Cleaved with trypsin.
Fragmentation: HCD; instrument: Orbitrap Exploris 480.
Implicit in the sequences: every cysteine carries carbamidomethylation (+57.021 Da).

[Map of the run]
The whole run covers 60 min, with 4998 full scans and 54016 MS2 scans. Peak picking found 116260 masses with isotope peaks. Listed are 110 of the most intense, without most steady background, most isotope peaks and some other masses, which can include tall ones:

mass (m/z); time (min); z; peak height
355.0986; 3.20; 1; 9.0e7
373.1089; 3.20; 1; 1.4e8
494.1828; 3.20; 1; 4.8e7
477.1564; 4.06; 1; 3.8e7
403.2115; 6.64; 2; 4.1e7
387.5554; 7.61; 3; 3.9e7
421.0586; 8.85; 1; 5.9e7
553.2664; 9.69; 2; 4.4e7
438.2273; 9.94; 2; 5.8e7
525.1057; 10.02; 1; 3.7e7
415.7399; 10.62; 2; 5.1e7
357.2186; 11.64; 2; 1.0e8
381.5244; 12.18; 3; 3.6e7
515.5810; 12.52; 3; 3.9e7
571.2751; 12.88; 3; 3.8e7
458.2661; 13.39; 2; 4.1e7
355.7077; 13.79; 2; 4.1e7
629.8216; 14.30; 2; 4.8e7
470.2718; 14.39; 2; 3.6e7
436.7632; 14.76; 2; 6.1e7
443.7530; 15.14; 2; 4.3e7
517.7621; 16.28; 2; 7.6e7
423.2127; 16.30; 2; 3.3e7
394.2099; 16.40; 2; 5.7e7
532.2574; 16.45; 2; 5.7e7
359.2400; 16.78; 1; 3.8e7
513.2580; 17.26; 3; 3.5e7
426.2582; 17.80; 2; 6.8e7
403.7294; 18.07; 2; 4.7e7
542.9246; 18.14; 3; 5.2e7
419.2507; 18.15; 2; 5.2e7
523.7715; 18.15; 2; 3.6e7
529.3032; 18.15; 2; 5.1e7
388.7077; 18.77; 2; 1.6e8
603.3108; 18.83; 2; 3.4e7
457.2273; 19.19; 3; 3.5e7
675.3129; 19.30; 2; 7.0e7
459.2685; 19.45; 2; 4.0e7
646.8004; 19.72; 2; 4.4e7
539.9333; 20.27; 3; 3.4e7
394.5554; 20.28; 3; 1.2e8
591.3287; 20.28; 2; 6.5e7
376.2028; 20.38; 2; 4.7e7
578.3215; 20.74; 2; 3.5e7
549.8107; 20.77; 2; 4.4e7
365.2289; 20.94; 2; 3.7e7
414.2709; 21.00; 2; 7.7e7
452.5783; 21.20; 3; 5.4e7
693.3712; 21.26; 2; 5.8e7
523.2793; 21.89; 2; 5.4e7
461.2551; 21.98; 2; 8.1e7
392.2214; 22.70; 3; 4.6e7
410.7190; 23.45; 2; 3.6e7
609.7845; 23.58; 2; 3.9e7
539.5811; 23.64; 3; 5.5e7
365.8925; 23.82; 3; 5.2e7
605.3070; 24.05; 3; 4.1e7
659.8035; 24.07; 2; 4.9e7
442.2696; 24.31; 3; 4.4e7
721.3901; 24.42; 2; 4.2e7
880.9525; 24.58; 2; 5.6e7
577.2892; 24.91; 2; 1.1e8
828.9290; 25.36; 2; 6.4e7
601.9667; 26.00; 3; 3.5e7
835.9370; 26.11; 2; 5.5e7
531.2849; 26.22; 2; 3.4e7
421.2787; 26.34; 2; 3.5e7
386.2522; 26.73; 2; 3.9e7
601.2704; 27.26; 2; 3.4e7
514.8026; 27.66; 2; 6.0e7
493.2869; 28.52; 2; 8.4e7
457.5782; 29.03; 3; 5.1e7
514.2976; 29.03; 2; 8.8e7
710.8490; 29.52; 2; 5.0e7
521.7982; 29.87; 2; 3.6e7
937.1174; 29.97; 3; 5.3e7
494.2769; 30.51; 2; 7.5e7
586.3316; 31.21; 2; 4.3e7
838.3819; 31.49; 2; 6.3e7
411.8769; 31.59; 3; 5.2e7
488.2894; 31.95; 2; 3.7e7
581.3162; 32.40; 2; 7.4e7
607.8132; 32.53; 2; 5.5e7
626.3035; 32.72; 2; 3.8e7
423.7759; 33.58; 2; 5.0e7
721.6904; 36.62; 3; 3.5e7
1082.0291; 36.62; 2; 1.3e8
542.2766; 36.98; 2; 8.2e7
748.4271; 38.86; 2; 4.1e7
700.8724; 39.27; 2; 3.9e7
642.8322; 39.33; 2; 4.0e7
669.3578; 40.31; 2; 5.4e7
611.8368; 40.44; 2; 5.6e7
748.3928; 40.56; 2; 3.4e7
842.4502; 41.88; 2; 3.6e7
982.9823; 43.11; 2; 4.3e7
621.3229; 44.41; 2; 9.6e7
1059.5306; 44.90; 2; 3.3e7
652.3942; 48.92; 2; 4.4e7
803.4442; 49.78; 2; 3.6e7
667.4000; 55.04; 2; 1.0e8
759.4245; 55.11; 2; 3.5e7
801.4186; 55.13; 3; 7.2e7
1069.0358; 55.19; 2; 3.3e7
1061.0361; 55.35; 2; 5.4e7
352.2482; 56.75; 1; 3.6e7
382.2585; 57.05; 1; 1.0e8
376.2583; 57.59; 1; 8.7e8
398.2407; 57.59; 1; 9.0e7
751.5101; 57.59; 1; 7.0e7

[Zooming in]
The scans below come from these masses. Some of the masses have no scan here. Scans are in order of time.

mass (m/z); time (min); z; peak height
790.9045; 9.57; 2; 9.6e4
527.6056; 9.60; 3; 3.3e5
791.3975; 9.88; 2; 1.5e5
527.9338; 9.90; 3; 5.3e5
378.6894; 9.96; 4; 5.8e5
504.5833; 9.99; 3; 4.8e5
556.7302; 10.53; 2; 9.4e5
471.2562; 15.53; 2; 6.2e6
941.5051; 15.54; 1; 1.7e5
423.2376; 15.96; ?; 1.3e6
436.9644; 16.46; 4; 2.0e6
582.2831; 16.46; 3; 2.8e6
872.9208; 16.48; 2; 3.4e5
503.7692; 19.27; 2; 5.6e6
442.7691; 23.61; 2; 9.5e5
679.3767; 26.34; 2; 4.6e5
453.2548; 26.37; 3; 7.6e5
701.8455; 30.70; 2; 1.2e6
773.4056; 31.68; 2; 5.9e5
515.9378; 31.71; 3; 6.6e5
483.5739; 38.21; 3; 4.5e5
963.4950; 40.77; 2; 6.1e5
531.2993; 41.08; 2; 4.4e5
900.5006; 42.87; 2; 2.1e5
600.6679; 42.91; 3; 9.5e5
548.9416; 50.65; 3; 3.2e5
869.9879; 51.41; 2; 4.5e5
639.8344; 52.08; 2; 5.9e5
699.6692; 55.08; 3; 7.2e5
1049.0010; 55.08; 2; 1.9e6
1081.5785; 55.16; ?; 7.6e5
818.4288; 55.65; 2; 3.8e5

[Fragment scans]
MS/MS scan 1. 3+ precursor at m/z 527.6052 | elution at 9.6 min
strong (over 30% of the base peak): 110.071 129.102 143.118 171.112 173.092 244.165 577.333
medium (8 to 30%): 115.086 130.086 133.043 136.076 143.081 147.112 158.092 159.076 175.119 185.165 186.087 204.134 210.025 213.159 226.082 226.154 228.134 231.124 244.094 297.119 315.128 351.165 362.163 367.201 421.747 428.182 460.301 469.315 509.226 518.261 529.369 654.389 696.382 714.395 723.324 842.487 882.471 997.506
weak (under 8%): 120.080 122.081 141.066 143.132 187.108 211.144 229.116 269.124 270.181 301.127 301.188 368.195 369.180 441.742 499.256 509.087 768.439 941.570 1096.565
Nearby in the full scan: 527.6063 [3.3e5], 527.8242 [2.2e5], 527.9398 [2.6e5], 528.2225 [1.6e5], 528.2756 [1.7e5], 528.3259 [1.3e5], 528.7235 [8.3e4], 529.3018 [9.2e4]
Ranking:
#1 AVENAVDNNGQPKPK | 0.99
Ions assigned: y1 at 147.112; y2 at 244.165; y4 at 469.315; y6 at 654.389; y7 at 768.439; y8 at 882.471; y8^2 at 441.742; y9 at 997.506; y9^2 at 499.256; y10 at 1096.565; b2 at 171.112; y1-18 at 129.102; y1-17 at 130.086; y2-18 at 226.154; a2 at 143.118; int ENA-18 at 297.119; int ENA at 315.128

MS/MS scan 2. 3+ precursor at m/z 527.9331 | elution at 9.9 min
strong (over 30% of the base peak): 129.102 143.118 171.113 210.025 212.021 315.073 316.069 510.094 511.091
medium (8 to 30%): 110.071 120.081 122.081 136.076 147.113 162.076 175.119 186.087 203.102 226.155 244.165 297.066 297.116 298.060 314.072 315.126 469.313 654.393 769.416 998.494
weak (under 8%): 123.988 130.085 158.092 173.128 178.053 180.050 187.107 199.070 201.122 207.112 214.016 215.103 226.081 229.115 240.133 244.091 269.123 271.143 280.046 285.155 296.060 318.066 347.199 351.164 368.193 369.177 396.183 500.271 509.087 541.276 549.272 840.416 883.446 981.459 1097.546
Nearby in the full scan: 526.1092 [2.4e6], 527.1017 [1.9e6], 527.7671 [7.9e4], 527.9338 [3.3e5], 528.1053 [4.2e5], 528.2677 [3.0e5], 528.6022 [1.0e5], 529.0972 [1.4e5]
Against scan 1, the neutral mass is about 0.98 Da heavier. The peaks in common include that scan's b2, y1, y2, y4 and y6. Shifted by that mass: that scan's y7 to 769.416, y9 to 998.494, y10 to 1097.546.
Ranking:
#1 AVENAVDNN[+0.9840]GQPKPK | 0.98
Ions assigned: y1 at 147.113; y2 at 244.165; y4 at 469.313; y6 at 654.393; y7 at 769.416; y9 at 998.494; y10 at 1097.546; b2 at 171.113; y1-18 at 129.102; y1-17 at 130.085; y2-18 at 226.155; y9-17 at 981.459; b4-18 at 396.183; a2 at 143.118; int NAV at 285.155

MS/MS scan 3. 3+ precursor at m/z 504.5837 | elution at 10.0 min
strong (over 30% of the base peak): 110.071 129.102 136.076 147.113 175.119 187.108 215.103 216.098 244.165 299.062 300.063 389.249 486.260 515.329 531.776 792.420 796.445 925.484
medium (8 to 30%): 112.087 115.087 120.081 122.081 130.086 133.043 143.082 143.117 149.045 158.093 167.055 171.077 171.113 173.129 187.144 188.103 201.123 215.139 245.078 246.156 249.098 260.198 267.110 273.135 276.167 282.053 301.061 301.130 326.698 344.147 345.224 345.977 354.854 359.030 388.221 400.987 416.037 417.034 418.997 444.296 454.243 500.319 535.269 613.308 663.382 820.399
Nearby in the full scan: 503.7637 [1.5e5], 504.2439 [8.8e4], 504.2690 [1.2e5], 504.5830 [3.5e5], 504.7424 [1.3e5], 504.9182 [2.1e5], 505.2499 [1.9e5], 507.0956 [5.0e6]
Ranking:
#1 NTAYHESGHAVVAR | 0.99
Ions assigned: y1 at 175.119; y2 at 246.156; y3 at 345.224; y4 at 444.296; y5 at 515.329; y6^2 at 326.698; y8 at 796.445; y9 at 925.484; y10^2 at 531.776; y11^2 at 613.308; b2 at 216.098; y1-17 at 158.093; y9-18^2 at 454.243; a2 at 188.103; imm. H at 110.071; imm. R-17 at 112.087; imm. Y at 136.076

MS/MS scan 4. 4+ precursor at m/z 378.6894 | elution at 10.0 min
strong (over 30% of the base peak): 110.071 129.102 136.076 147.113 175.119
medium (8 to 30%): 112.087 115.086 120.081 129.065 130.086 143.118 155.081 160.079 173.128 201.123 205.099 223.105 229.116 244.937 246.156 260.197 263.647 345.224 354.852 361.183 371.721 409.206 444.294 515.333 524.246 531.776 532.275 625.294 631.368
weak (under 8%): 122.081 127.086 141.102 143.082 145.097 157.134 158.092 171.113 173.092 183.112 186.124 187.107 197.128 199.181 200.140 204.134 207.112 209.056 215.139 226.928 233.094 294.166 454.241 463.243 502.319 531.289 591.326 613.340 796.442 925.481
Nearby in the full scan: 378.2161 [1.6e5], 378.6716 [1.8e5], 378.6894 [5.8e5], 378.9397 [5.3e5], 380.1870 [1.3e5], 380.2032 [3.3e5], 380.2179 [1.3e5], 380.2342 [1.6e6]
The same neutral mass as scan 3, in a different charge state and at about the same time. Shared peaks include scan 3's y1, y2, y3, y4, y5, y8, y9 and y10^2.
Ranking:
#1 NTAYHESGHAVVAR | 0.99
Ions assigned: y1 at 175.119; y2 at 246.156; y3 at 345.224; y4 at 444.294; y5 at 515.333; y8 at 796.442; y9 at 925.481; y9^2 at 463.243; y10^2 at 531.776; y10^3 at 354.852; y11^3 at 409.206; y1-17 at 158.092; y9-18^2 at 454.241; imm. H at 110.071; imm. R-17 at 112.087; imm. Y at 136.076; y10^2 M+1 at 532.275

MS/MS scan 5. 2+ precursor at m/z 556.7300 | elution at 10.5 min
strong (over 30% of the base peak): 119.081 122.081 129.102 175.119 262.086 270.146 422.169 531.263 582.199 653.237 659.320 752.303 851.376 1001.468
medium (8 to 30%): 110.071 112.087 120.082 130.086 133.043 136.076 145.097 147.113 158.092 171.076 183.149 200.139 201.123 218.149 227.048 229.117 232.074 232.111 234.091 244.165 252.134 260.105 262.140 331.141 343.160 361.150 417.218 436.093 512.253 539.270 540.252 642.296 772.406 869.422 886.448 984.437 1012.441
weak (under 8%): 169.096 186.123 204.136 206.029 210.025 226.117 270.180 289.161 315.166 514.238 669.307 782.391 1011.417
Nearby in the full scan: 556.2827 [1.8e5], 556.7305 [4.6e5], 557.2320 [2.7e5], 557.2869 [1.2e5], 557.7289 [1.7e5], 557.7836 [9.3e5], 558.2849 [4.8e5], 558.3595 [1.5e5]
Ranking:
#1 TCVVACCDK | 0.99
Ions assigned: y1 at 147.113; y2 at 262.140; y3 at 422.169; y4 at 582.199; y5 at 653.237; y6 at 752.303; y7 at 851.376; y8 at 1011.417; b2 at 262.086; b3 at 361.150; b5 at 531.263; y1-18 at 129.102; y1-17 at 130.086; a2 at 234.091; int VVA at 270.180; int VAC at 331.141; int CCD at 436.093; imm. C(cam) at 133.043

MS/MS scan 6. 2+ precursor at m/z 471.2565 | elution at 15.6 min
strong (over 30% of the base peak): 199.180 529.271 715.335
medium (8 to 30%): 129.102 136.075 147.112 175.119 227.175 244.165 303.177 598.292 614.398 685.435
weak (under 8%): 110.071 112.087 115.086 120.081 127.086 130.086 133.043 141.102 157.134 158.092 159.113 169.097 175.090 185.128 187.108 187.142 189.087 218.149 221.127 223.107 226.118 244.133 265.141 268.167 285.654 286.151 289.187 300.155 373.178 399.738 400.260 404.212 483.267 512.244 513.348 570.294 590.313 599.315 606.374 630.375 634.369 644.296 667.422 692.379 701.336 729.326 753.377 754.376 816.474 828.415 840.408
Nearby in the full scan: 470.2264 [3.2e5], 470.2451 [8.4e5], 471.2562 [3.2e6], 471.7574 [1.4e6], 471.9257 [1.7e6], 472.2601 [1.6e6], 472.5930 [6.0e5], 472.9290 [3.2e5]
Ranking:
#1 LIADPEQR | 0.99
Ions assigned: y1 at 175.119; y2 at 303.177; y4 at 529.271; y4^2 at 265.141; y5 at 644.296; y6 at 715.335; y7 at 828.415; b2 at 227.175; y1-17 at 158.092; y2-17 at 286.151; y4-17 at 512.244; a2 at 199.180; int IA-28 at 157.134; int IA at 185.128; int IAD at 300.155; imm. R-17 at 112.087

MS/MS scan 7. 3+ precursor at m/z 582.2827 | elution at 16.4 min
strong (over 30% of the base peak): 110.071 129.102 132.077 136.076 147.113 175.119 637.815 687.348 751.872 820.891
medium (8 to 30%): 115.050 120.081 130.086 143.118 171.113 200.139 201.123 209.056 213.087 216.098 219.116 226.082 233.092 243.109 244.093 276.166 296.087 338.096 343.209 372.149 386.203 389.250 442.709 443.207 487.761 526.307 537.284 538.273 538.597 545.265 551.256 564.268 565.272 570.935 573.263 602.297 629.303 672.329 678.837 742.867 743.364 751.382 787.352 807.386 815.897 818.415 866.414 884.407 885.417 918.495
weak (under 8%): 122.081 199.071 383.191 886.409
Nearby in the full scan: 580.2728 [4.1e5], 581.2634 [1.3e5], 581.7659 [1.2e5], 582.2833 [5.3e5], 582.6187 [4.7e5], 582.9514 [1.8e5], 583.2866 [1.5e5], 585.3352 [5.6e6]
Ranking:
#1 NQEVANDRYEHLTR | 0.85
#2 another sequence or form | 0.15
Ions assigned: y1 at 175.119; y2 at 276.166; y3 at 389.250; y4 at 526.307; y6 at 818.415; y7^2 at 487.761; y9^2 at 602.297; y10^2 at 637.815; y11^2 at 687.348; y12^2 at 751.872; y13^2 at 815.897; b2 at 243.109; b3 at 372.149; y10-17^2 at 629.303; y11-17^2 at 678.837; y12-18^2 at 742.867; y12-17^2 at 743.364; y13-17^2 at 807.386; b2-17 at 226.082; int VA-28 at 143.118; int VA at 171.113; imm. H at 110.071; imm. Y at 136.076

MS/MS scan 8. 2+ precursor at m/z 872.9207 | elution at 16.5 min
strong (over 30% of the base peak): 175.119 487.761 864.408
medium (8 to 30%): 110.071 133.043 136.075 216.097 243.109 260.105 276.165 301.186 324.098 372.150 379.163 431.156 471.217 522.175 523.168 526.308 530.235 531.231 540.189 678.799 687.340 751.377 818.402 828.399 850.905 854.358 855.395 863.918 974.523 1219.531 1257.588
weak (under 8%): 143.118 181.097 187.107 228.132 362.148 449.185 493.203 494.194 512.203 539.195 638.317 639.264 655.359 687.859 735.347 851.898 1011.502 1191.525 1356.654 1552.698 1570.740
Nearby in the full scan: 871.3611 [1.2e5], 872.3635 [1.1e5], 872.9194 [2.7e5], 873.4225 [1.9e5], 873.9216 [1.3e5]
Ranking:
#1 NEQVANDRYEHLTR | 0.45
#2 NQEVANDRYEHLTR | 0.35
#3 another sequence or form | 0.20
Ions assigned under the best match: y1 at 175.119; y2 at 276.165; y4 at 526.308; y5 at 655.359; y6 at 818.402; y7 at 974.523; y7^2 at 487.761; y11^2 at 687.340; y12^2 at 751.377; b3 at 372.150; b4 at 471.217; b10 at 1219.531; b11^2 at 678.799; b12^2 at 735.347; b13 at 1570.740; y5-17 at 638.317; y10-17 at 1257.588; y11-17 at 1356.654; b6-17 at 639.264; b13-18 at 1552.698; a2 at 216.097; precursor-18^2 at 863.918; precursor-17^2 at 864.408; int QV at 228.132; imm. H at 110.071; imm. Y at 136.075

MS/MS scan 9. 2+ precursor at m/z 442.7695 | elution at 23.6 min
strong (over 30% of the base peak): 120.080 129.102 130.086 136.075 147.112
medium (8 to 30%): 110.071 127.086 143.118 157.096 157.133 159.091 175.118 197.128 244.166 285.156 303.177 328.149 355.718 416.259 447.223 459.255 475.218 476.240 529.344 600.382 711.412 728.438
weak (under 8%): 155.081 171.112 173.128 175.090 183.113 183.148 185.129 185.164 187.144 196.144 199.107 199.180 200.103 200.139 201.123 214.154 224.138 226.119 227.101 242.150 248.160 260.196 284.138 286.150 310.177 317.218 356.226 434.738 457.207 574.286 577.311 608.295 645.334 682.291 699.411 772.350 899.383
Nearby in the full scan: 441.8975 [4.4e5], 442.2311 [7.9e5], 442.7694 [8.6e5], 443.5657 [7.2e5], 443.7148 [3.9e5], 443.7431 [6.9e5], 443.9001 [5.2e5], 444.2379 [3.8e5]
Ranking:
#1 GVQAILQR | 0.99
Ions assigned: y1 at 175.118; y2 at 303.177; y3 at 416.259; y4 at 529.344; y5 at 600.382; y6 at 728.438; b2 at 157.096; b3 at 285.156; y2-17 at 286.150; y6-17 at 711.412; a2 at 129.102

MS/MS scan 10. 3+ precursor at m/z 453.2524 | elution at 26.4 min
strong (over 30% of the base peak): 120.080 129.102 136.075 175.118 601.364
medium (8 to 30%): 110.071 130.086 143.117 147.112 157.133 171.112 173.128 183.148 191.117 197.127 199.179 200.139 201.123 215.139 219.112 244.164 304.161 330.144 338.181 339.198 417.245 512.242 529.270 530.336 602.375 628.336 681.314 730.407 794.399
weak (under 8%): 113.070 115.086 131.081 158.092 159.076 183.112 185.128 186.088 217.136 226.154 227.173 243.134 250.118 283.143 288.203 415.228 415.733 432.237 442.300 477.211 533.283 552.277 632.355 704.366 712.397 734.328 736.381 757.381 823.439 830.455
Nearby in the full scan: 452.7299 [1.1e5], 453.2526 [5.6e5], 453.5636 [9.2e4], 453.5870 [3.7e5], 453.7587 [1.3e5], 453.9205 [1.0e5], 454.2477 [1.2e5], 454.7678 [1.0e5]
Ranking:
#1 KATGGNVEALIER | 0.99
Ions assigned: y1 at 175.118; y2 at 304.161; y3 at 417.245; y5 at 601.364; y6 at 730.407; b2 at 200.139; b5 at 415.228; b6 at 529.270; b7 at 628.336; b8 at 757.381; y1-17 at 158.092; y6-18 at 712.397; b2-17 at 183.112; b6-17 at 512.242

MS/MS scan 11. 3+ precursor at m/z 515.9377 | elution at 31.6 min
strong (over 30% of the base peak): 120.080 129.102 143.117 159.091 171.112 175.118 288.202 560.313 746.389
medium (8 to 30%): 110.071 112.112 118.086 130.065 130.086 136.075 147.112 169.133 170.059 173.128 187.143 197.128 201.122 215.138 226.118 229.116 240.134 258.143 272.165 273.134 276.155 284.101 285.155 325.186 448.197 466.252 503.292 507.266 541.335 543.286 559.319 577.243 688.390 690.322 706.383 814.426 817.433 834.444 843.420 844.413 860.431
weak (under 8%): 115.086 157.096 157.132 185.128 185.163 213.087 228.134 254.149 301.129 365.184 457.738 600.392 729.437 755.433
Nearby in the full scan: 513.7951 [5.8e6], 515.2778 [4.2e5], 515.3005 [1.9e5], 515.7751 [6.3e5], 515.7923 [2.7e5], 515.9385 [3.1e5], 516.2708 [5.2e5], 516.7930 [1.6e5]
Ranking:
#1 KVAELVDTLEGDEK | 0.90
Ions assigned: y1 at 147.112; y2 at 276.155; y4 at 448.197; y5 at 577.243; y6 at 690.322; b5 at 541.335; b7 at 755.433; y1-18 at 129.102; y1-17 at 130.086; y2-18 at 258.143

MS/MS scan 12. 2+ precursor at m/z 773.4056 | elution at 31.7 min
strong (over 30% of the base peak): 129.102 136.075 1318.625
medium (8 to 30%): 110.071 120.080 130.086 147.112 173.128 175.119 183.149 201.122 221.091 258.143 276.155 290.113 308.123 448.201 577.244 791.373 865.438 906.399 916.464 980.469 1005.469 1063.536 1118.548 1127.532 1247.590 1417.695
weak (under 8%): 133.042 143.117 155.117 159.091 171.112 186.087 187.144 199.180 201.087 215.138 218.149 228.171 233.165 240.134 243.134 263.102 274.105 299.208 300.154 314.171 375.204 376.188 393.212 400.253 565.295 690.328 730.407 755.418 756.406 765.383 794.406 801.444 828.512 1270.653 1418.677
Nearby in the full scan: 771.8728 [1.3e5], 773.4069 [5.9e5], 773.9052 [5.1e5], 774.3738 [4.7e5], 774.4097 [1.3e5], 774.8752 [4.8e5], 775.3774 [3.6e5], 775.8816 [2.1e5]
The same neutral mass as scan 11, in a different charge state and at about the same time. Recurring here: that scan's b7, y1, y2, y4, y5 and y6.
Ranking:
#1 KVAELVDTLEGDEK | 0.99
Ions assigned: y1 at 147.112; y2 at 276.155; y4 at 448.201; y5 at 577.244; y6 at 690.328; y7 at 791.373; y8 at 906.399; y9 at 1005.469; y10 at 1118.548; y11 at 1247.590; y12 at 1318.625; y13 at 1417.695; b2 at 228.171; b3 at 299.208; b7 at 755.418; b12 at 1270.653; y1-18 at 129.102; y1-17 at 130.086; y2-18 at 258.143; int VAE at 300.154; int AEL at 314.171
Further peaks fit a co-eluting peptide: YGSLFDATQTM[+15.9949]VAK/2 at m/z 774.37, with y2 at 218.149; b2 at 221.091; b3 at 308.123; y5 at 565.295; y7 at 794.406; y8 at 865.438; y9 at 980.469; y10 at 1127.532

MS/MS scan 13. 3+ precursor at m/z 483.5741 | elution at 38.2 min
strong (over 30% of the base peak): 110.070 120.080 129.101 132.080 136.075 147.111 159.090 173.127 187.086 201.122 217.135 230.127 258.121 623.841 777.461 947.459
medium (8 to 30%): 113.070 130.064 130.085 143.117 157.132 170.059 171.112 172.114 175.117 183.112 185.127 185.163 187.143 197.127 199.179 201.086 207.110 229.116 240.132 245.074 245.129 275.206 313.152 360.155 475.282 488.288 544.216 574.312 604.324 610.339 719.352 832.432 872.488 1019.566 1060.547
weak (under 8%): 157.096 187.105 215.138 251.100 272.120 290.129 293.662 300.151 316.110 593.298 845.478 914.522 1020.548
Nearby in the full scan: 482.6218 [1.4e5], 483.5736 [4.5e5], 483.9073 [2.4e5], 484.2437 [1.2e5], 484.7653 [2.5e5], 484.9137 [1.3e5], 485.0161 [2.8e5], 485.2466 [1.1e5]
Ranking:
#1 AWMLDLDEAEKK | 0.98
Ions assigned: y1 at 147.111; y2 at 275.206; y4 at 475.282; y5 at 604.324; y6 at 719.352; y7 at 832.432; y8 at 947.459; y9 at 1060.547; b2 at 258.121; y1-18 at 129.101; y1-17 at 130.085; y5-18^2 at 293.662; a2 at 230.127; int DEA at 316.110; int MLD at 360.155; imm. W at 159.090

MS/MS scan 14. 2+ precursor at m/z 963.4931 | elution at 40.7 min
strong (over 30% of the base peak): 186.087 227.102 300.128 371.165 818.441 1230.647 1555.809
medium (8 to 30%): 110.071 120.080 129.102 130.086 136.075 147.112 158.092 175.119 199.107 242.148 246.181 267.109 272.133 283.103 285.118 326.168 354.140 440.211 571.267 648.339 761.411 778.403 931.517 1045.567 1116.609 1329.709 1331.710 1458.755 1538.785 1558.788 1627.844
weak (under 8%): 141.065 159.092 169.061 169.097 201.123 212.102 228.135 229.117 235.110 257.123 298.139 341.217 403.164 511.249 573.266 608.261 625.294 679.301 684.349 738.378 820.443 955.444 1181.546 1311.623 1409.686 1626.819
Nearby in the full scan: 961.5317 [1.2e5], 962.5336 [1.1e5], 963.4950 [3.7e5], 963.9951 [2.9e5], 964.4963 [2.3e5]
Ranking:
#1 NANAPEVNANLGLCELVK | 0.99
Ions assigned: y1 at 147.112; y2 at 246.181; y5 at 648.339; y6 at 761.411; y7 at 818.441; y8 at 931.517; y9 at 1045.567; y10 at 1116.609; y11 at 1230.647; y12 at 1329.709; y13 at 1458.755; y14 at 1555.809; y14^2 at 778.403; b2 at 186.087; b3 at 300.128; b4 at 371.165; y1-18 at 129.102; y1-17 at 130.086; y14-17 at 1538.785; b2-17 at 169.061; b3-17 at 283.103; b4-17 at 354.140; b7-17 at 679.301; a2 at 158.092; a3 at 272.133; int AP at 169.097; int PE-28 at 199.107; int EV-28 at 201.123; int PE at 227.102; int NL at 228.135; int EV at 229.117; int ANA at 257.123; int APE at 298.139; int PEV at 326.168; int LCE at 403.164; int PEVN at 440.211; int PEVNA at 511.249; int PEVNAN at 625.294

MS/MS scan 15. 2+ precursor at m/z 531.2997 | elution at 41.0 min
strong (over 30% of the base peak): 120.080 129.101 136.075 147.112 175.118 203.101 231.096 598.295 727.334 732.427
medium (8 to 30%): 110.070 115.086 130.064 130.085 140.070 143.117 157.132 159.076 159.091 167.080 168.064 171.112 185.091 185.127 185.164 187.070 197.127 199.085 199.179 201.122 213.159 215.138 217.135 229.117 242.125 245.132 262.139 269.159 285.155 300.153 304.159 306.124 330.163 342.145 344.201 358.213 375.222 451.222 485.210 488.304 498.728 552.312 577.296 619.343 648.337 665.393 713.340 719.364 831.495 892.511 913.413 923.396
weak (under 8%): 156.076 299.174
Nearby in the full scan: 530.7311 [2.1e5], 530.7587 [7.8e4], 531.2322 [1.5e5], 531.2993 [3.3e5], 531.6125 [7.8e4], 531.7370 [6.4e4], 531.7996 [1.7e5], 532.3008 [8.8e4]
Ranking:
#1 TEVLMLLDK | 0.99
Ions assigned: y1 at 147.112; y2 at 262.139; y3 at 375.222; y4 at 488.304; y5 at 619.343; y6 at 732.427; y7 at 831.495; b2 at 231.096; b3 at 330.163; y1-18 at 129.101; y1-17 at 130.085; a2 at 203.101; int VLM at 344.201; int LML at 358.213

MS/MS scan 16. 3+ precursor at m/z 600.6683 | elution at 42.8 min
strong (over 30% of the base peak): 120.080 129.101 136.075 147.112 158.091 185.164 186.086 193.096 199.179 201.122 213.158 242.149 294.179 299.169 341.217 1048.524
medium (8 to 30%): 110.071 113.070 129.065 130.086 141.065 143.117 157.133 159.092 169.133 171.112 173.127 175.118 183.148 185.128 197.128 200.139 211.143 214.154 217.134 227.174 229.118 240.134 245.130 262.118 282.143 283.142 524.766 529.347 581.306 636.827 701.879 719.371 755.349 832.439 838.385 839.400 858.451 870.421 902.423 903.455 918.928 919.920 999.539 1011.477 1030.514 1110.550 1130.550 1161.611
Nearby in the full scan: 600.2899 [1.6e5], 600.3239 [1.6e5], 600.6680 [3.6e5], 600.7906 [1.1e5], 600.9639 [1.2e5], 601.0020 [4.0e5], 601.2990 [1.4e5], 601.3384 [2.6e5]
Ranking:
#1 NAIVLQLPIGKEDDFK | 0.99
Ions assigned: y1 at 147.112; y2 at 294.179; y7 at 838.385; y9 at 1048.524; y9^2 at 524.766; y10 at 1161.611; y10^2 at 581.306; y12^2 at 701.879; b2 at 186.086; b3 at 299.169; y1-18 at 129.101; y1-17 at 130.086; y9-18 at 1030.514; y11-17^2 at 636.827; b3-17 at 282.143; a2 at 158.091; int VLQ at 341.217; imm. F at 120.080

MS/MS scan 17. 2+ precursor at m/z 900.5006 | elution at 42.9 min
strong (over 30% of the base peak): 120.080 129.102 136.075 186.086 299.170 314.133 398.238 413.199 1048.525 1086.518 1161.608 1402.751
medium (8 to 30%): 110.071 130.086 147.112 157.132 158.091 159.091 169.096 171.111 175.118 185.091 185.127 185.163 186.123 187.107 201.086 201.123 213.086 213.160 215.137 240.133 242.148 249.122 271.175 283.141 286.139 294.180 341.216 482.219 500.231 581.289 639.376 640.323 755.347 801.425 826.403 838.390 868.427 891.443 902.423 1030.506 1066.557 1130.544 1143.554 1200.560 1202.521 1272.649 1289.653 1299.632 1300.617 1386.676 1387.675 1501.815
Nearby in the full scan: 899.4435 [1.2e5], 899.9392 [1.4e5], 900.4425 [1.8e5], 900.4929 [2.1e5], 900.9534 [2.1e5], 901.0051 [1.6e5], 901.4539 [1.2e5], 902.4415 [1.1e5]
Same neutral mass as scan 16, in a different charge state and at about the same time. Shared peaks include scan 16's b2, b3, y1, y2, y7, y9 and y10.
Ranking:
#1 NAIVLQLPIGKEDDFK | 0.99
Ions assigned: y1 at 147.112; y2 at 294.180; y7 at 838.390; y9 at 1048.525; y10 at 1161.608; y12 at 1402.751; y13 at 1501.815; b2 at 186.086; b3 at 299.170; b4 at 398.238; b6 at 639.376; y1-18 at 129.102; y1-17 at 130.086; y9-18 at 1030.506; y11-17 at 1272.649; a2 at 158.091; a3 at 271.175; int AI-28 at 157.132; int IG at 171.111; int AI at 185.127; int IV-28 at 185.163; int GK at 186.123; int IV at 213.160; int LQ at 242.148; int VLQ at 341.216; int PIGKED at 640.323; imm. F at 120.080

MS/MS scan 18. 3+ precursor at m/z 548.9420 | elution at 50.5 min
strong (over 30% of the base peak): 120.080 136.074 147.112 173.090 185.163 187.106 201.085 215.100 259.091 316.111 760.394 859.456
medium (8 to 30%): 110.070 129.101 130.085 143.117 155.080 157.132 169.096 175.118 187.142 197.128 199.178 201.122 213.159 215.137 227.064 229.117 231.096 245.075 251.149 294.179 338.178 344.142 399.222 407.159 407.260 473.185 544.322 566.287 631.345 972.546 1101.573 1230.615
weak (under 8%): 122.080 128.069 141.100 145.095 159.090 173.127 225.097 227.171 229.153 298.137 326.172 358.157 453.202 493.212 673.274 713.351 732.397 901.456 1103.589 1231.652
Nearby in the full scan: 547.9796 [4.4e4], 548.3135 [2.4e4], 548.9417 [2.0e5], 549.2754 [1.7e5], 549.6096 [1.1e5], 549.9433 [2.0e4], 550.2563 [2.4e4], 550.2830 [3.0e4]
Ranking:
#1 AEDVEEIVESHLFK | 0.99
Ions assigned: y1 at 147.112; y2 at 294.179; y3 at 407.260; y4 at 544.322; y5 at 631.345; y6 at 760.394; y7 at 859.456; y8 at 972.546; y9 at 1101.573; y10 at 1230.615; b2 at 201.085; b3 at 316.111; b6 at 673.274; y1-18 at 129.101; y1-17 at 130.085; a2 at 173.090; int IV-28 at 185.163; int DV-28 at 187.106; int VE-28 at 201.122; int IV at 213.159; int DV at 215.100; int SH at 225.097; int ED-18 at 227.064; int VE at 229.117; int EE-28 at 231.096; int ED at 245.075; int HL at 251.149; int EE at 259.091; int SHL at 338.178; int EDV at 344.142; int VEE at 358.157; int VESH at 453.202; int EDVE at 473.185; imm. H at 110.070; imm. F at 120.080

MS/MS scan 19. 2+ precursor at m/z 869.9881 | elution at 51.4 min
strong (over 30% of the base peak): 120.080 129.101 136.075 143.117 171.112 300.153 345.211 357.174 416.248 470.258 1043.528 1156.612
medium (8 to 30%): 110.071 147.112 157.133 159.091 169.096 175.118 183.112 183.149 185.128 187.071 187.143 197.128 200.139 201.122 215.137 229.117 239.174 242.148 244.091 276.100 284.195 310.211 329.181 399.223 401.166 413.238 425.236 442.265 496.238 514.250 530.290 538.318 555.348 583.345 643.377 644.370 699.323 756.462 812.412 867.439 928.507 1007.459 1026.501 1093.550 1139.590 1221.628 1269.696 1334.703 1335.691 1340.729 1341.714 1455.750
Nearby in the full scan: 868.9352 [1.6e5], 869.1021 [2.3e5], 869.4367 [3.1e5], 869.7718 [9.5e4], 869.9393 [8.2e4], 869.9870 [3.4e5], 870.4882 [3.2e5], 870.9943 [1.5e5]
Ranking:
#1 GIIDAILN[+0.9840]GDILNAPTK | 0.98
Ions assigned: y1 at 147.112; y3 at 345.211; y4 at 416.248; y5 at 530.290; y6 at 643.377; y7 at 756.462; y9 at 928.507; y10 at 1043.528; y11 at 1156.612; y12 at 1269.696; y13 at 1340.729; y14 at 1455.750; b2 at 171.112; b3 at 284.195; b4 at 399.223; b5 at 470.258; b6 at 583.345; y1-18 at 129.101; y10-17 at 1026.501; y11-17 at 1139.590; a2 at 143.117; a5 at 442.265; a6 at 555.348; int AI-28 at 157.133; int AP at 169.096; int AI at 185.128; int DA at 187.071; int ID-28 at 201.122; int ID at 229.117; int IDA at 300.153; int LN[+0.9840]GD at 401.166; int IIDA at 413.238

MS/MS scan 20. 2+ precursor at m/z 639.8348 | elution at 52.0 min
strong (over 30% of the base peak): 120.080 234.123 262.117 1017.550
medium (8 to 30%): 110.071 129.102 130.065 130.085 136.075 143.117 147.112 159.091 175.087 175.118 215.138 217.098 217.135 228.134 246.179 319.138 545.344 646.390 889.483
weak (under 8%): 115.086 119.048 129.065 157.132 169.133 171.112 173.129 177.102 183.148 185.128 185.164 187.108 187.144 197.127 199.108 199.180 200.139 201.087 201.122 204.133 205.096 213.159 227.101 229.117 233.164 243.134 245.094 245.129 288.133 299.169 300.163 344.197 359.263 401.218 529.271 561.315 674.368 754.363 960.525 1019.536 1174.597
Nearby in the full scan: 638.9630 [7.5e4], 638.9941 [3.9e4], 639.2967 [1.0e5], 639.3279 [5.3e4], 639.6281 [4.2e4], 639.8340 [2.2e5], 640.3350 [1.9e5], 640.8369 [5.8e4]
Ranking:
#1 NFGAGWTWLVK | 0.99
Ions assigned: y1 at 147.112; y2 at 246.179; y3 at 359.263; y4 at 545.344; y5 at 646.390; y7 at 889.483; y8 at 960.525; y9 at 1017.550; b2 at 262.117; b3 at 319.138; y1-18 at 129.102; y1-17 at 130.085; b2-17 at 245.094; a2 at 234.123; int GA at 129.065; int FG-28 at 177.102; int LV-28 at 185.164; int FG at 205.096; int LV at 213.159; int WT at 288.133; int TWL at 401.218; imm. F at 120.080; imm. W at 159.091

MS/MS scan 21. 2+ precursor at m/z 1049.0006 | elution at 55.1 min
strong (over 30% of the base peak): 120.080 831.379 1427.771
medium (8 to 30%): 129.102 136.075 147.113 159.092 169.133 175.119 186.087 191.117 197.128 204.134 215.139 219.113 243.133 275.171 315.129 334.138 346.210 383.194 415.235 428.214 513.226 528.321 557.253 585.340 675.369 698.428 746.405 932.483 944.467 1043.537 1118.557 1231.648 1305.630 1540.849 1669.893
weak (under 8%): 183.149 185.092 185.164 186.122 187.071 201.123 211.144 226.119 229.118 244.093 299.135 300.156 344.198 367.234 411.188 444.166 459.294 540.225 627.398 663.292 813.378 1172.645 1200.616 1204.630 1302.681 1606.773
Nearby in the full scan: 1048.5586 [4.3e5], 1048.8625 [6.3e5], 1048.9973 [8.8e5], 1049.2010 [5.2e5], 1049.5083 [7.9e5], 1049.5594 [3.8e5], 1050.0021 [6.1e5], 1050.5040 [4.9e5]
Ranking:
#1 FADASTDSALWWASEIAAGK | 0.99
Ions assigned: y1 at 147.113; y2 at 204.134; y3 at 275.171; y4 at 346.210; y5 at 459.294; y7 at 675.369; y8 at 746.405; y9 at 932.483; y10 at 1118.557; y11 at 1231.648; y12 at 1302.681; b2 at 219.113; b3 at 334.138; y1-18 at 129.102; y2-18 at 186.122; a2 at 191.117; imm. F at 120.080; imm. W at 159.092

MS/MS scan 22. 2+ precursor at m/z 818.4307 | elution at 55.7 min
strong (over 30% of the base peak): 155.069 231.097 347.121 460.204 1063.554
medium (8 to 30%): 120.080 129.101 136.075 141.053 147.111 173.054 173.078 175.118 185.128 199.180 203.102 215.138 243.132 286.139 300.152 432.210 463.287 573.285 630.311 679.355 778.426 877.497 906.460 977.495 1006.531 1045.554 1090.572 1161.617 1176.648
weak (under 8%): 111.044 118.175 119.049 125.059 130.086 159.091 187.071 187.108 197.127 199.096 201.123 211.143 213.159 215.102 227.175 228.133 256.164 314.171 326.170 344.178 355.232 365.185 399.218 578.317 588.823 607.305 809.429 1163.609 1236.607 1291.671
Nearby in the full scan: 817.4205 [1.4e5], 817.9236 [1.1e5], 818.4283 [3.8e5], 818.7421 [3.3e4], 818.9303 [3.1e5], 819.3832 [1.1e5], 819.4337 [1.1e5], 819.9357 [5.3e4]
Ranking:
#1 TELEALADAILESMK selected as M+2 | 0.90
Ions assigned: y1 at 147.111; y3 at 365.185; y5 at 607.305; y8 at 906.460; y9 at 977.495; y10 at 1090.572; y11 at 1161.617; b2 at 231.097; b3 at 344.178; y1-18 at 129.101; y1-17 at 130.086; b3-18 at 326.170; a2 at 203.102

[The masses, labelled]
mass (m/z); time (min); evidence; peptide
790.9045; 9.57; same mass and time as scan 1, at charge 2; AVENAVDNNGQPKPK
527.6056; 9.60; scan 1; AVENAVDNNGQPKPK
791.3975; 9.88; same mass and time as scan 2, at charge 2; AVENAVDNN[+0.9840]GQPKPK
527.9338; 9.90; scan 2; AVENAVDNN[+0.9840]GQPKPK
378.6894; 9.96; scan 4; NTAYHESGHAVVAR
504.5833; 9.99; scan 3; NTAYHESGHAVVAR
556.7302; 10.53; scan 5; TCVVACCDK
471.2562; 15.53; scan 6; LIADPEQR
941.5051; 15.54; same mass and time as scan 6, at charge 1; LIADPEQR
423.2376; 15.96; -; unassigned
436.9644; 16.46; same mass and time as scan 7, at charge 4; NQEVANDRYEHLTR
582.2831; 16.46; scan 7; NQEVANDRYEHLTR
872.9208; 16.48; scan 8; NEQVANDRYEHLTR (only a guess)
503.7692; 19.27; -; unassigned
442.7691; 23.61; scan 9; GVQAILQR
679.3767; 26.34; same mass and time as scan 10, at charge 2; KATGGNVEALIER
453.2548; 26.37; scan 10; KATGGNVEALIER
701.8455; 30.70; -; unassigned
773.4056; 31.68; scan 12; KVAELVDTLEGDEK
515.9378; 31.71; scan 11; KVAELVDTLEGDEK
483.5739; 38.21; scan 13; AWMLDLDEAEKK
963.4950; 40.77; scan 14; NANAPEVNANLGLCELVK
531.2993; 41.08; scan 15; TEVLMLLDK
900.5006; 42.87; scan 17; NAIVLQLPIGKEDDFK
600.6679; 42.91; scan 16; NAIVLQLPIGKEDDFK
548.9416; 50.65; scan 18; AEDVEEIVESHLFK
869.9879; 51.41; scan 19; GIIDAILN[+0.9840]GDILNAPTK
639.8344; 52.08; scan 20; NFGAGWTWLVK
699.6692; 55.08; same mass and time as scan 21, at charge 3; FADASTDSALWWASEIAAGK
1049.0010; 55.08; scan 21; FADASTDSALWWASEIAAGK
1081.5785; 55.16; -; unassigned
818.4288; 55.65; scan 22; TELEALADAILESMK selected as M+2